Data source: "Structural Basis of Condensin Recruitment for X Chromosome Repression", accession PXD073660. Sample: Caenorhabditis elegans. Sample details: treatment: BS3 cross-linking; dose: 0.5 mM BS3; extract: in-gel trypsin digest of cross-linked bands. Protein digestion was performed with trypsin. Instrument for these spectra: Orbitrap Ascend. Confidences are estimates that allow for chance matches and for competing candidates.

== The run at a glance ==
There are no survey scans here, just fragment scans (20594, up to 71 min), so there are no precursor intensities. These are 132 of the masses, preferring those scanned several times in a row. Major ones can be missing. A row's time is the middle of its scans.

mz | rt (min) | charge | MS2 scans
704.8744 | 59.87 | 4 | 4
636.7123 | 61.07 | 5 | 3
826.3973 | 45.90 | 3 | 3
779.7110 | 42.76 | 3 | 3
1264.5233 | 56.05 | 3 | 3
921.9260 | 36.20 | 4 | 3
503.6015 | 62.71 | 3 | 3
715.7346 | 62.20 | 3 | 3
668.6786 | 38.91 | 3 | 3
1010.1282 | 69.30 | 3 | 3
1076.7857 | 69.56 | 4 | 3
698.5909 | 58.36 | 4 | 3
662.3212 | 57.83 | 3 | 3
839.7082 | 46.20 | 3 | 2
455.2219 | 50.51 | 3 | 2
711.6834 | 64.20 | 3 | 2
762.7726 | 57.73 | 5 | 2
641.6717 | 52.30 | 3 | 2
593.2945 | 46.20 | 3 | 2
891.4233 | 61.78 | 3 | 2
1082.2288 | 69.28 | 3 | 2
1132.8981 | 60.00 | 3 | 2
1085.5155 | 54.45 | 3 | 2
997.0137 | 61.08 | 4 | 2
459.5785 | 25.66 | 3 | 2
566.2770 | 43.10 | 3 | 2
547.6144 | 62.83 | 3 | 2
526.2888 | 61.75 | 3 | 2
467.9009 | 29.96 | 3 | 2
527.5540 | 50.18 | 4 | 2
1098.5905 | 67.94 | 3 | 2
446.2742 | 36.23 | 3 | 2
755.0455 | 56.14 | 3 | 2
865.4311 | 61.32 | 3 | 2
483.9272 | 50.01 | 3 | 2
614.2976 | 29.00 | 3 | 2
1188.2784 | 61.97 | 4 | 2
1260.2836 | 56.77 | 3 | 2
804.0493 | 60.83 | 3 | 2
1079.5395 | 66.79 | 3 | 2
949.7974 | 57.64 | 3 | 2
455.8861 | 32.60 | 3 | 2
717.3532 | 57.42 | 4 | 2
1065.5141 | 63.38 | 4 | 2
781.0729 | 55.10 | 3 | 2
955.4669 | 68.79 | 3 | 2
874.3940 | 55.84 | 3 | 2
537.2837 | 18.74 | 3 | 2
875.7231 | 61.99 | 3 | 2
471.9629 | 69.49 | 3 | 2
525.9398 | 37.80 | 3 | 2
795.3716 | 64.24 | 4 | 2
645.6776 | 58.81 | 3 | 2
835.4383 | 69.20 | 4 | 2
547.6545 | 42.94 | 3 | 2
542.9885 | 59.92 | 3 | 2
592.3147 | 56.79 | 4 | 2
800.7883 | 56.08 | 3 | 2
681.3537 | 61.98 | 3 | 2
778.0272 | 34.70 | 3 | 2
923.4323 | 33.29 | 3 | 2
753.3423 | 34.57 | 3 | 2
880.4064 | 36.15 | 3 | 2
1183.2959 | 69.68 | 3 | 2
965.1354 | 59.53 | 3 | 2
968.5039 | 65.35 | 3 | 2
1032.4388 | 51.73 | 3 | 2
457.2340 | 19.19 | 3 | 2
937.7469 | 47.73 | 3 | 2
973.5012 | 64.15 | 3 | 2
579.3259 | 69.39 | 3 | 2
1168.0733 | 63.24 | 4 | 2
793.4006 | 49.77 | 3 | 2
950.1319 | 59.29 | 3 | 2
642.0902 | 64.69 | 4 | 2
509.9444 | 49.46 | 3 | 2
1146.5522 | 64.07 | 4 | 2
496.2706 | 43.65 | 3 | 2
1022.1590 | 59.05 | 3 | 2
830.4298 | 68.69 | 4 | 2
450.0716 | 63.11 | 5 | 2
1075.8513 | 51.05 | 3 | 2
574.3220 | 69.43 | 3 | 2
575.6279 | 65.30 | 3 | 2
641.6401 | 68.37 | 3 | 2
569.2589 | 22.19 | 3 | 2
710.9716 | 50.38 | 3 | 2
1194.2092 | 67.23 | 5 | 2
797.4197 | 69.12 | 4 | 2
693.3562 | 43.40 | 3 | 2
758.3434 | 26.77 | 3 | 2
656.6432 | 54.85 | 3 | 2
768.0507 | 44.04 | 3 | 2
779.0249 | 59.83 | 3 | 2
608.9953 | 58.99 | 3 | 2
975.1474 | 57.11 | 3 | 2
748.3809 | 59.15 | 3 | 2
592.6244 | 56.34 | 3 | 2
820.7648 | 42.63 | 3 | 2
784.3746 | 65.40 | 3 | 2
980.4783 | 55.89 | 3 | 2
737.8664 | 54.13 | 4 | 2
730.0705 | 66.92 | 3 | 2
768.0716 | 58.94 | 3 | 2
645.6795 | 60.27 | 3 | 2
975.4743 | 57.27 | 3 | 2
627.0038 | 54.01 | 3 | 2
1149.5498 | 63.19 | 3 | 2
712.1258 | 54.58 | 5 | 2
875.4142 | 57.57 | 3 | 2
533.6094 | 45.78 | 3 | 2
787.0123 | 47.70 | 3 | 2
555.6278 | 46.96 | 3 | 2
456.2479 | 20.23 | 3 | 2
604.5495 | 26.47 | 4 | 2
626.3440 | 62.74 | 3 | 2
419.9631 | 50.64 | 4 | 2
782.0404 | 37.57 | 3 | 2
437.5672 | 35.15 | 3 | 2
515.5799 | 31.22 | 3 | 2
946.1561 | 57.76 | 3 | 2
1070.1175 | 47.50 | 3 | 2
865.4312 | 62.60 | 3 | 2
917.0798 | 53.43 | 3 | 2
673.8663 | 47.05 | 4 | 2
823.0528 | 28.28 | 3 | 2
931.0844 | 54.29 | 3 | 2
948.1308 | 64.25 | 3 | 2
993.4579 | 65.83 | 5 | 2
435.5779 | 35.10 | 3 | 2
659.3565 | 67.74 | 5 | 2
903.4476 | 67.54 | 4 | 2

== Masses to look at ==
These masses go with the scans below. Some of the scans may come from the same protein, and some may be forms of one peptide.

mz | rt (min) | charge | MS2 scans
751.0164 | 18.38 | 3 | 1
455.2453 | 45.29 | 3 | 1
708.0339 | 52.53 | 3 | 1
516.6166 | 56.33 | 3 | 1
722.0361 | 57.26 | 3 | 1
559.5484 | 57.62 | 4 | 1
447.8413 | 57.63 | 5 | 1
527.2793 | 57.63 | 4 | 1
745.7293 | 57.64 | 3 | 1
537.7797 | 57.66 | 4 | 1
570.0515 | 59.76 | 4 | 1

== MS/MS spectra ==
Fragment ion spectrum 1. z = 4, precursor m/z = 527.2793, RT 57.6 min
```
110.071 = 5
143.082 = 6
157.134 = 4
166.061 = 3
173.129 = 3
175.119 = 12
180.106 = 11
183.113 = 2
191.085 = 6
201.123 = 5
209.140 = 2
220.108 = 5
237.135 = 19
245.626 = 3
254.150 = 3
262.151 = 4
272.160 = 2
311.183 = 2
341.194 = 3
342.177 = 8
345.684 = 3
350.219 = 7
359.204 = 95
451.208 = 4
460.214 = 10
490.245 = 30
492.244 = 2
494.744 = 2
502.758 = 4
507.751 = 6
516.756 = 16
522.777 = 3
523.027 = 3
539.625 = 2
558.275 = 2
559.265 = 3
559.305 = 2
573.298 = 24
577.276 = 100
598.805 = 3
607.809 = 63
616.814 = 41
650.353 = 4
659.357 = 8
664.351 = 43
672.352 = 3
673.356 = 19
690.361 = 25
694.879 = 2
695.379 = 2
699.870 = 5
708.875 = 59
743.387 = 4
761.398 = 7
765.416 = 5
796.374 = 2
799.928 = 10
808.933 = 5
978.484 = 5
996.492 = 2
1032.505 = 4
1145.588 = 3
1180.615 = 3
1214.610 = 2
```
Best hit: VHINGC(cam)HTLLSLALSMPSR (prob. 0.99)
Source protein: Condensin complex subunit dpy-26 (dpy-26, G5EGE9)
Interpreted peaks: 110.071 imm(H); 173.129 internal LS-CO; 175.119 y1+; 180.106 y3++; 183.113 internal LS-H2O; 201.123 internal LS; 209.140 a2+; 237.135 b2+; 245.626 y4++; 254.150 internal SLA-H2O; 262.151 y2+; 272.160 internal SLA; 341.194 y3-H2O+; 342.177 y3-NH3+; 345.684 y6++; 350.219 b3+; 359.204 y3+; 451.208 b8-H2O++; 460.214 b8++; 490.245 y4+; 507.751 b9-H2O++; 516.756 b9++; 522.777 precursor-H2O++++; 523.027 precursor-NH3++++; 539.625 b15+++; 559.265 y5-H2O+; 573.298 b10++; 577.276 y5+; 607.809 b11-H2O++; 616.814 b11++; 664.351 b12-H2O++; 672.352 y6-H2O+; 673.356 b12++; 690.361 y6+; 699.870 b13-H2O++; 708.875 b13++; 743.387 y7-H2O+; 761.398 y7+; 765.416 b14++; 799.928 b15-H2O++; 808.933 b15++; 1032.505 b9+; 1145.588 b10+; 1214.610 b11-H2O+

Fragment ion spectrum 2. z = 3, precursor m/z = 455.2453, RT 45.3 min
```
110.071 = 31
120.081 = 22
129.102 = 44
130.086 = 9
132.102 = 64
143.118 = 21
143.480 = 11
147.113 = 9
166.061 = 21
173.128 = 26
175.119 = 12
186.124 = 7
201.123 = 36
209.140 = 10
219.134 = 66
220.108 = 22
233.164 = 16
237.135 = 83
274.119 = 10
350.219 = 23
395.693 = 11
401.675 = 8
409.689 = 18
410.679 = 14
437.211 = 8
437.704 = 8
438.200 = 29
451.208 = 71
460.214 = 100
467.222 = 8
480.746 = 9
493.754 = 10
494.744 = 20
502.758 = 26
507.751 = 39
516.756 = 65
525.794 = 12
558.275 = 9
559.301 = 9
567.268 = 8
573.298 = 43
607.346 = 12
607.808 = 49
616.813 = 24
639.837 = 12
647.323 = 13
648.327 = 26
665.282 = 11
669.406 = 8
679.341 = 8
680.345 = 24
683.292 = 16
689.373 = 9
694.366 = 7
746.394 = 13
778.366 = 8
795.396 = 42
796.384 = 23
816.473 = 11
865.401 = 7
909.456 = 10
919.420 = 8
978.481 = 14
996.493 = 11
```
Against scan 1, the neutral mass is about 742.37 Da lighter. The peaks in common include that scan's b2+, b3+, b8++, b9++, b10++ and b11++.
Best hit: VHINGC(cam)HTLLSL (prob. 0.99)
Source protein: Condensin complex subunit dpy-26 (dpy-26, G5EGE9)
Interpreted peaks: 110.071 imm(H); 132.102 y1+; 201.123 y2-H2O+; 209.140 a2+; 219.134 y2+; 237.135 b2+; 350.219 b3+; 409.689 b7++; 451.208 b8-H2O++; 460.214 b8++; 507.751 y9++; 516.756 b9++; 573.298 b10++; 607.808 b11-H2O++; 616.813 b11++; 919.420 b8+; 996.493 y9-H2O+

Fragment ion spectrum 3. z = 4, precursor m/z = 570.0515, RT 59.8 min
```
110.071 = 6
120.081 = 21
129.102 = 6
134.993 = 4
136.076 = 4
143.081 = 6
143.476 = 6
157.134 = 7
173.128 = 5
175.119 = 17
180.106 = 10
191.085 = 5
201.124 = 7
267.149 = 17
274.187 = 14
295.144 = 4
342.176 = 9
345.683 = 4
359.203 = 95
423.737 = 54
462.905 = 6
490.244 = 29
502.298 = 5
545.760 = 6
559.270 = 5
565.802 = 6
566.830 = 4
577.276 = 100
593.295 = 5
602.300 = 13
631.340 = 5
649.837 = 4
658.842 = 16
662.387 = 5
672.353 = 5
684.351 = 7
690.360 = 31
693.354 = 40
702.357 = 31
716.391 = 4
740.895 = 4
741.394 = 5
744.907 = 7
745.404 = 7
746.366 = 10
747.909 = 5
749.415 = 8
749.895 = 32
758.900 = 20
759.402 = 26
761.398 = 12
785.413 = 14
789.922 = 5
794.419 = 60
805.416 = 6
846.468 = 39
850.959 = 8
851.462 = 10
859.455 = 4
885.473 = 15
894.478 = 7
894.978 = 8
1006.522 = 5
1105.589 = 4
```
Best hit: K(carb)VHINGC(cam)HTLLSLALSMPSR (prob. 0.40); (carb)-KVHINGC(cam)HTLLSLALSMPSR (prob. 0.15)
Source protein: Condensin complex subunit dpy-26 (dpy-26, G5EGE9), if the peptide is right
Interpreted peaks (top candidate): 110.071 imm(H); 173.128 internal LS-CO; 175.119 y1+; 180.106 y3++; 201.124 internal LS; 342.176 y3-NH3+; 345.683 y6++; 359.203 y3+; 490.244 y4+; 545.760 b9++; 559.270 y5-H2O+; 565.802 precursor-NH3++++; 577.276 y5+; 593.295 b10-H2O++; 602.300 b10++; 649.837 b11-H2O++; 658.842 b11++; 672.353 y6-H2O+; 690.360 y6+; 693.354 b12-H2O++; 702.357 b12++; 749.895 b13-H2O++; 758.900 b13++; 759.402 b13++ isotope; 761.398 y7+; 785.413 b14-H2O++; 794.419 b14++; 850.959 b15++; 851.462 b15++ isotope; 885.473 b16-H2O++; 894.478 b16++; 894.978 b16++ isotope

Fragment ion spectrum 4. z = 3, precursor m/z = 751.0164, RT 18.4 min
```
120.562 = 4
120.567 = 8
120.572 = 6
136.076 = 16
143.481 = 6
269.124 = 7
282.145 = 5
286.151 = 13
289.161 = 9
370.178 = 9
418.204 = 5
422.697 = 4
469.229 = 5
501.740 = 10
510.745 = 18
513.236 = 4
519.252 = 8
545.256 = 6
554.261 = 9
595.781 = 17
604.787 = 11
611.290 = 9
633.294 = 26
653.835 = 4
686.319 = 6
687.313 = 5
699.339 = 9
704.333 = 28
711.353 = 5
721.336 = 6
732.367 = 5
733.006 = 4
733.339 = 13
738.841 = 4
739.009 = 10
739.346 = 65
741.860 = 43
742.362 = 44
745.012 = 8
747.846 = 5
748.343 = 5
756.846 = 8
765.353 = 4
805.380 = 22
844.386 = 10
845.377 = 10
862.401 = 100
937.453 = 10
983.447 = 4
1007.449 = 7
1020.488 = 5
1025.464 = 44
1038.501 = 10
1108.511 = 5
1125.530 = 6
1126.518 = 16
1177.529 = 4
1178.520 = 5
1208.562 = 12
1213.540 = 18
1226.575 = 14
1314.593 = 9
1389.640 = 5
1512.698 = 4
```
Best hit: ERPNNQPTTSTYGTANTENR (prob. 0.99)
Source protein: Condensin complex subunit dpy-26 (dpy-26, G5EGE9)
Interpreted peaks: 136.076 imm(Y); 269.124 b2-NH3+; 286.151 b2+; 289.161 y2+; 370.178 b6++; 418.204 y3+; 422.697 y8-H2O++; 469.229 b8++; 510.745 b9-H2O++; 513.236 y9++; 519.252 y4+; 554.261 b10-H2O++; 604.787 b11-H2O++; 611.290 b5+; 633.294 y5+; 686.319 y6-H2O+; 704.333 y6+; 711.353 a6+; 721.336 b6-H2O+; 739.346 b6+; 745.012 precursor-H2O+++; 747.846 y14-H2O++; 748.343 y14-NH3++; 756.846 y14++; 765.353 b14-H2O++; 805.380 y7+; 844.386 y8-H2O+; 845.377 y8-NH3+; 862.401 y8+; 937.453 b8+; 983.447 y18++; 1007.449 y9-H2O+; 1020.488 b9-H2O+; 1025.464 y9+; 1038.501 b9+; 1108.511 b10-NH3+; 1125.530 b10+; 1126.518 y10+; 1208.562 b11-H2O+; 1213.540 y11+; 1226.575 b11+; 1314.593 y12+; 1389.640 b12+; 1512.698 y14+

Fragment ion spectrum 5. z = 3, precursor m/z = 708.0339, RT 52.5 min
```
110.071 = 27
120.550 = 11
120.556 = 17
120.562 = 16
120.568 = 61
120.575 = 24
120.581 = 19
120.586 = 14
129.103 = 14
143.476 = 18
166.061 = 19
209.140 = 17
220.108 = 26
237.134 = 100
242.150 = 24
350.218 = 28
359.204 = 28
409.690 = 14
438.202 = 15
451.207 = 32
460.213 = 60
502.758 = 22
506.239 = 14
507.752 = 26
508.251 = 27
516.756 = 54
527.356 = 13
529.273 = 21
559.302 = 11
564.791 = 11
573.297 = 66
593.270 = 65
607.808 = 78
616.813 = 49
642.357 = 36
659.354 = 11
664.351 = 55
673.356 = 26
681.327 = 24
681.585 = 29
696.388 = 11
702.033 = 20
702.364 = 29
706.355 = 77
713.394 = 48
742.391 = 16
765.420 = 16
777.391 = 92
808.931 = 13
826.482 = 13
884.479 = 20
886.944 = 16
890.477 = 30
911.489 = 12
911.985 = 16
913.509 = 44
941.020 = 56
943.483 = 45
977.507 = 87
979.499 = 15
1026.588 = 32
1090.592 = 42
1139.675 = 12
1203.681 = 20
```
Compared with scan 1, this peptide measures about 15.99 Da heavier. The peaks in common include scan 1's b8++, b9++, b10++, b11++, b12++, b14++, b15++ and y3+. Moved by the same mass: that scan's y4+ to 506.239, y5+ to 593.270, y6+ to 706.355, y7+ to 777.391.
Best hit: VHINGC(cam)HTLLSLALSM(ox)PSR (prob. 0.99)
Source protein: Condensin complex subunit dpy-26 (dpy-26, G5EGE9)
Interpreted peaks: 110.071 imm(H); 209.140 a2+; 237.134 b2+; 350.218 b3+; 359.204 y3+; 409.690 b7++; 451.207 b8-H2O++; 460.213 b8++; 506.239 y4+; 507.752 b9-H2O++; 508.251 b9-H2O++ isotope; 516.756 b9++; 529.273 y5-CH4SO+; 573.297 b10++; 593.270 y5+; 607.808 b11-H2O++; 616.813 b11++; 642.357 y6-CH4SO+; 664.351 b12-H2O++; 673.356 b12++; 702.033 precursor-H2O+++; 702.364 precursor-NH3+++; 706.355 y6+; 713.394 y7-CH4SO+; 765.420 b14++; 777.391 y7+; 808.931 b15++; 826.482 y8-CH4SO+; 886.944 y16++; 890.477 y8+; 911.489 y17-CH4SO++; 911.985 y17-CH4SO++ isotope; 913.509 y9-CH4SO+; 943.483 y17++; 977.507 y9+; 1026.588 y10-CH4SO+; 1090.592 y10+; 1139.675 y11-CH4SO+; 1203.681 y11+

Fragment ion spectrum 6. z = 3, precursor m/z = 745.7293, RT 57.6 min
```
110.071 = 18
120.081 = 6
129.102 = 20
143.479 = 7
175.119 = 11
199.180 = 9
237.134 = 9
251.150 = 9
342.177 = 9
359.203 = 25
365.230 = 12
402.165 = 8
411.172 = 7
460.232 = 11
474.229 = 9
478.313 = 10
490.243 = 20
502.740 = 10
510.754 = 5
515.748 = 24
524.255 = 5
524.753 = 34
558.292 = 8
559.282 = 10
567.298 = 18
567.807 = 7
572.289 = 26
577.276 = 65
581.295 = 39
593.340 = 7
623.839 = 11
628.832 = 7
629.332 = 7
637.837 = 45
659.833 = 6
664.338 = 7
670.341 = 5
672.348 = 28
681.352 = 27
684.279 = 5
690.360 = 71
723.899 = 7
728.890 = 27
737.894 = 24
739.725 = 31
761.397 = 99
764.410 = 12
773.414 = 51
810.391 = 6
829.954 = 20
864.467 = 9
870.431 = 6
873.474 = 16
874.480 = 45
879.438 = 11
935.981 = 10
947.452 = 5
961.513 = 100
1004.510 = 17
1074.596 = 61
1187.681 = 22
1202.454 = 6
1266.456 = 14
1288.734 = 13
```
Compared with scan 1, this peptide measures about 129.08 Da heavier. Recurring here: that scan's y1+, y3+, y4+, y5+, y6+ and y7+. Shifted by that mass, divided by the ion's charge: scan 1's b8++ to 524.753 (b9++ here), b9++ to 581.295 (b10++ here), b10++ to 637.837 (b11++ here), b11++ to 681.352 (b12++ here), b12++ to 737.894 (b13++ here).
Best hit: KVHIN(deam)GC(cam)HTLLSLALSMPSR (prob. 0.99)
Source protein: Condensin complex subunit dpy-26 (dpy-26, G5EGE9)
Interpreted peaks: 110.071 imm(H); 175.119 y1+; 237.134 internal VH; 251.150 internal HI; 342.177 y3-NH3+; 359.203 y3+; 365.230 b3+; 474.229 b8++; 478.313 b4+; 490.243 y4+; 515.748 b9-H2O++; 524.753 b9++; 572.289 b10-H2O++; 577.276 y5+; 581.295 b10++; 593.340 b5+; 628.832 b11-H2O++; 629.332 b11-H2O++ isotope; 637.837 b11++; 672.348 y6-H2O+; 681.352 b12++; 690.360 y6+; 728.890 b13-H2O++; 737.894 b13++; 739.725 precursor-H2O+++; 761.397 y7+; 764.410 b14-H2O++; 773.414 b14++; 810.391 b7+; 829.954 b15++; 864.467 b16-H2O++; 870.431 y16-H2O++; 873.474 b16++; 874.480 y8+; 879.438 y16++; 935.981 y17++; 947.452 b8+; 961.513 y9+; 1004.510 y18++; 1074.596 y10+; 1187.681 y11+; 1288.734 y12+

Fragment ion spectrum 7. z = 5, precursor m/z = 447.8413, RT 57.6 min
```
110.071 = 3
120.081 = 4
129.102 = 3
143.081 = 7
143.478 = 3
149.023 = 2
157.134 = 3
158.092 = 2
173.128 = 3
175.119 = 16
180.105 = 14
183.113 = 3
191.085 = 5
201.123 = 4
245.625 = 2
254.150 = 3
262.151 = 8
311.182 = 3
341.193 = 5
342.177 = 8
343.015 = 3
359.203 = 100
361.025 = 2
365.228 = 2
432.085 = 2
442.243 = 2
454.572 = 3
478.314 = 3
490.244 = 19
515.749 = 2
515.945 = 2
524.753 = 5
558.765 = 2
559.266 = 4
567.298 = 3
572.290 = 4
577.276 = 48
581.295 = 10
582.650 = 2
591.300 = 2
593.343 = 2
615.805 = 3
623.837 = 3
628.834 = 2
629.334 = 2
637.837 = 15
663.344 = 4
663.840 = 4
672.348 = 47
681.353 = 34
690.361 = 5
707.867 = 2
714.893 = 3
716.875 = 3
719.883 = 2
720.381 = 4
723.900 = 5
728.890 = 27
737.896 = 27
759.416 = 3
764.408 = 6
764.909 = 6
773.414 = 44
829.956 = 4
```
The same neutral mass as scan 6, in a different charge state and at about the same time. Shared peaks include that scan's b13++, b14++, b15++, y1+, y3+, y4+, y5+ and y6+.
Best hit: KVHIN(deam)GC(cam)HTLLSLALSMPSR (prob. 0.98)
Source protein: Condensin complex subunit dpy-26 (dpy-26, G5EGE9)
Interpreted peaks: 110.071 imm(H); 158.092 y1-NH3+; 173.128 internal LS-CO; 175.119 y1+; 180.105 y3++; 183.113 internal LS-H2O; 201.123 internal LS; 245.625 y4++; 262.151 y2+; 341.193 y3-H2O+; 342.177 y3-NH3+; 359.203 y3+; 365.228 b3+; 454.572 b12+++; 478.314 b4+; 490.244 y4+; 515.749 b9-H2O++; 515.945 b14+++; 524.753 b9++; 559.266 y5-H2O+; 572.290 b10-H2O++; 577.276 y5+; 581.295 b10++; 582.650 b16+++; 593.343 b5+; 628.834 b11-H2O++; 629.334 b11-H2O++ isotope; 637.837 b11++; 672.348 y6-H2O+; 681.353 b12++; 690.361 y6+; 728.890 b13-H2O++; 737.896 b13++; 764.408 b14-H2O++; 764.909 b14-H2O++ isotope; 773.414 b14++; 829.956 b15++

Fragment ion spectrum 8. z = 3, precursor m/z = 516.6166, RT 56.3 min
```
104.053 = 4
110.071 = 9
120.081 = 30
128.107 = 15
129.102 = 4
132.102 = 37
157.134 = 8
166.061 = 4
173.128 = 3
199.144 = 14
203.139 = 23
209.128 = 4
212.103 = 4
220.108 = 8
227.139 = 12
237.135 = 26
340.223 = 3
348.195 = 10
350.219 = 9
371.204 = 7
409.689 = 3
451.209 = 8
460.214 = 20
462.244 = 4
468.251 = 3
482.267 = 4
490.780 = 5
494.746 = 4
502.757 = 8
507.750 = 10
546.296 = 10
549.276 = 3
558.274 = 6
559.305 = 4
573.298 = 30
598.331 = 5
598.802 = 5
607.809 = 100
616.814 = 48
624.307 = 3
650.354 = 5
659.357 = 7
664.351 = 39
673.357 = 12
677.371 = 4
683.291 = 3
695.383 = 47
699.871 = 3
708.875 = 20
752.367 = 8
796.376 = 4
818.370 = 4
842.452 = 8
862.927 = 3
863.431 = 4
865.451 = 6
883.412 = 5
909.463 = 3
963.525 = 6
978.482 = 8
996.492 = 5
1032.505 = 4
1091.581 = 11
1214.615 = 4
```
Compared with scan 2, this peptide measures about 184.11 Da heavier. Shared peaks include scan 2's b2+, b3+, b7++, b8++, b10++, b11++ and y1+.
Best hit: VHINGC(cam)HTLLSLAL (prob. 0.99)
Source protein: Condensin complex subunit dpy-26 (dpy-26, G5EGE9)
Interpreted peaks: 110.071 imm(H); 132.102 y1+; 203.139 y2+; 237.135 b2+; 350.219 b3+; 409.689 b7++; 451.209 b8-H2O++; 460.214 b8++; 507.750 b9-H2O++; 573.298 b10++; 607.809 b11-H2O++; 616.814 b11++; 664.351 b12-H2O++; 673.357 b12++; 699.871 b13-H2O++; 708.875 b13++; 818.370 b7+; 1032.505 b9+; 1214.615 b11-H2O+

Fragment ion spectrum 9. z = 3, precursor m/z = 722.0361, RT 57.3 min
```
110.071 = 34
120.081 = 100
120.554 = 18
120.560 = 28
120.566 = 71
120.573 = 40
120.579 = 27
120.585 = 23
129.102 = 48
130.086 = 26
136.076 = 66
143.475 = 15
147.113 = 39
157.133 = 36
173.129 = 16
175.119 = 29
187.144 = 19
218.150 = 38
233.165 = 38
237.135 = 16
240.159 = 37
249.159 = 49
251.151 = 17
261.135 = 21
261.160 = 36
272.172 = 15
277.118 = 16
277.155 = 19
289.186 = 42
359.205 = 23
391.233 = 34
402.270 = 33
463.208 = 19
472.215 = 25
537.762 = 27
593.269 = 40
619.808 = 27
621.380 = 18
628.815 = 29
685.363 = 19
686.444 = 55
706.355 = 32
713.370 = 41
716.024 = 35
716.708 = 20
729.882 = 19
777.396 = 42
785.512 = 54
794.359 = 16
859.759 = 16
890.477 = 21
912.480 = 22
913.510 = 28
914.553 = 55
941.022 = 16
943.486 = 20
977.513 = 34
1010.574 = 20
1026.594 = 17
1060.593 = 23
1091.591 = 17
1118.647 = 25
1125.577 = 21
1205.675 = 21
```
Relative to scan 5, the neutral mass is about 42.01 Da heavier. Recurring here: scan 5's y3+, y5+, y6+, y7+, y8+, y9+ and y17++. Moved by the same mass, divided by the ion's charge: scan 5's b9++ to 537.762.
Best hit: (ac)-VHINGC(cam)HTLLSLALSM(ox)PSR (prob. 0.55)
Source protein: Condensin complex subunit dpy-26 (dpy-26, G5EGE9), if the peptide is right
Interpreted peaks: 110.071 imm(H); 175.119 y1+; 251.151 a2+; 261.135 b2-H2O+; 359.205 y3+; 472.215 b8-H2O++; 537.762 b9++; 593.269 y5+; 628.815 b11-H2O++; 685.363 b12-H2O++; 706.355 y6+; 729.882 b13++; 777.396 y7+; 890.477 y8+; 913.510 y9-CH4SO+; 943.486 y17++; 977.513 y9+; 1026.594 y10-CH4SO+

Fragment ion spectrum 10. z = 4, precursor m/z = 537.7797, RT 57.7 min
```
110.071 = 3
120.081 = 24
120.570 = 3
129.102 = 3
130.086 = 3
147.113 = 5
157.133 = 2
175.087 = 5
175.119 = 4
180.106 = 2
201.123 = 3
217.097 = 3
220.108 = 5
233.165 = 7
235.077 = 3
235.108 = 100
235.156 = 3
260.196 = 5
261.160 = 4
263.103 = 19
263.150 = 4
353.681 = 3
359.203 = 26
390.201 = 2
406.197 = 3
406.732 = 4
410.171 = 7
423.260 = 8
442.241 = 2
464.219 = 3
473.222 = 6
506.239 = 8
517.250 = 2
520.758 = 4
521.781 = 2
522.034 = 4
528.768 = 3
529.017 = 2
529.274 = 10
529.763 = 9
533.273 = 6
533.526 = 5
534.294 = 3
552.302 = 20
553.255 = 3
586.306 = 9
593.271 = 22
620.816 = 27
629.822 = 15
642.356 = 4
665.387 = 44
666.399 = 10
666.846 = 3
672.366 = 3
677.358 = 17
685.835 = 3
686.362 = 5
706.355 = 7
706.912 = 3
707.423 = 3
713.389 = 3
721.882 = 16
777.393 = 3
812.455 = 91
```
Compared with scan 5, the neutral mass is about 26.01 Da heavier. Shared peaks include that scan's y3+, y4+, y5+, y6+ and y7+. Shifted by that mass, divided by the ion's charge: scan 5's b2+ to 263.150, b8++ to 473.222, b9++ to 529.763, b10++ to 586.306, b11++ to 629.822.
Best hit: (+26)-VHINGC(cam)HTLLSLALSM(ox)PSR (prob. 0.85)
Source protein: Condensin complex subunit dpy-26 (dpy-26, G5EGE9)
Interpreted peaks: 110.071 imm(H); 175.119 y1+; 180.106 y3++; 235.156 a2+; 263.150 b2+; 353.681 y6++; 359.203 y3+; 442.241 y4-CH4SO+; 464.219 b8-H2O++; 473.222 b8++; 506.239 y4+; 520.758 b9-H2O++; 521.781 precursor-CH4SO++++; 522.034 precursor-CH4SO++++ isotope; 529.274 y5-CH4SO+; 529.763 b9++; 533.526 precursor-NH3++++; 586.306 b10++; 593.271 y5+; 620.816 b11-H2O++; 629.822 b11++; 642.356 y6-CH4SO+; 677.358 b12-H2O++; 686.362 b12++; 706.355 y6+; 713.389 y7-CH4SO+; 721.882 b13++; 777.393 y7+

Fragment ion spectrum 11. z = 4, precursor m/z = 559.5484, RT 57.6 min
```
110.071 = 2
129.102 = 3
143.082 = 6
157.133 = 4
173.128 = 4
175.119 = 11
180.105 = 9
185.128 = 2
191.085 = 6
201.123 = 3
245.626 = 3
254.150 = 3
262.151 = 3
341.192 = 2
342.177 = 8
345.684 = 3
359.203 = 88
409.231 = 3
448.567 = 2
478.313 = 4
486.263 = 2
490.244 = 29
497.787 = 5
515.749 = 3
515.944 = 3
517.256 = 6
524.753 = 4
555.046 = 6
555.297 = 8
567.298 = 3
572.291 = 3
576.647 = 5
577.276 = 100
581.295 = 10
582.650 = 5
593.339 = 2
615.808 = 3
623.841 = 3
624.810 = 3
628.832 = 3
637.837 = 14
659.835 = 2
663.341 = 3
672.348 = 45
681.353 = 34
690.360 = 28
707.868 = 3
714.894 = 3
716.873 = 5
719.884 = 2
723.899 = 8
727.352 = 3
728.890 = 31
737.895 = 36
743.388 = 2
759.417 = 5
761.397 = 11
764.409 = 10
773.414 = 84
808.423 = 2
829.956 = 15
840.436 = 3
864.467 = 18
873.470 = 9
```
Same neutral mass as scan 6, in a different charge state and at about the same time. Recurring here: scan 6's b15++, b16++, y1+, y3+, y4+, y5+, y6+ and y7+.
Best hit: KVHIN(deam)GC(cam)HTLLSLALSMPSR (prob. 0.98)
Source protein: Condensin complex subunit dpy-26 (dpy-26, G5EGE9)
Interpreted peaks: 110.071 imm(H); 157.133 internal LA-CO; 173.128 internal LS-CO; 175.119 y1+; 180.105 y3++; 185.128 internal LA; 201.123 internal LS; 245.626 y4++; 262.151 y2+; 341.192 y3-H2O+; 342.177 y3-NH3+; 345.684 y6++; 359.203 y3+; 478.313 b4+; 490.244 y4+; 515.749 b9-H2O++; 515.944 b14+++; 524.753 b9++; 555.046 precursor-H2O++++; 555.297 precursor-NH3++++; 572.291 b10-H2O++; 577.276 y5+; 581.295 b10++; 582.650 b16+++; 593.339 b5+; 628.832 b11-H2O++; 637.837 b11++; 672.348 y6-H2O+; 681.353 b12++; 690.360 y6+; 728.890 b13-H2O++; 737.895 b13++; 743.388 y7-H2O+; 761.397 y7+; 764.409 b14-H2O++; 773.414 b14++; 829.956 b15++; 864.467 b16-H2O++; 873.470 b16++

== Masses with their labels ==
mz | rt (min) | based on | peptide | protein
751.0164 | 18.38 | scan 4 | ERPNNQPTTSTYGTANTENR | dpy-26
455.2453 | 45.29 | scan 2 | VHINGC(cam)HTLLSL | dpy-26
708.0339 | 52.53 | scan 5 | VHINGC(cam)HTLLSLALSM(ox)PSR | dpy-26
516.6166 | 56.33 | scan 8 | VHINGC(cam)HTLLSLAL | dpy-26
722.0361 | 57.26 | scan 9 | (ac)-VHINGC(cam)HTLLSLALSM(ox)PSR (uncertain) | dpy-26, if the peptide is right
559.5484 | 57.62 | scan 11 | KVHIN(deam)GC(cam)HTLLSLALSMPSR | dpy-26
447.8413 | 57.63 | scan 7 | KVHIN(deam)GC(cam)HTLLSLALSMPSR | dpy-26
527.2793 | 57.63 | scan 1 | VHINGC(cam)HTLLSLALSMPSR | dpy-26
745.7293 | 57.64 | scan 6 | KVHIN(deam)GC(cam)HTLLSLALSMPSR | dpy-26
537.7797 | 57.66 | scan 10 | (+26)-VHINGC(cam)HTLLSLALSM(ox)PSR | dpy-26
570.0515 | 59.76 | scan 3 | K(carb)VHINGC(cam)HTLLSLALSMPSR (only a guess) | dpy-26, if the peptide is right

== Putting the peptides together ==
- Scans 1, 2, 4, 5, 6, 7, 8, 10 and 11: 5 peptides of Condensin complex subunit dpy-26 (dpy-26, G5EGE9). These scans cover residues 1103-1142 of its 1263 residues. Scans 3 and 9 may belong here too.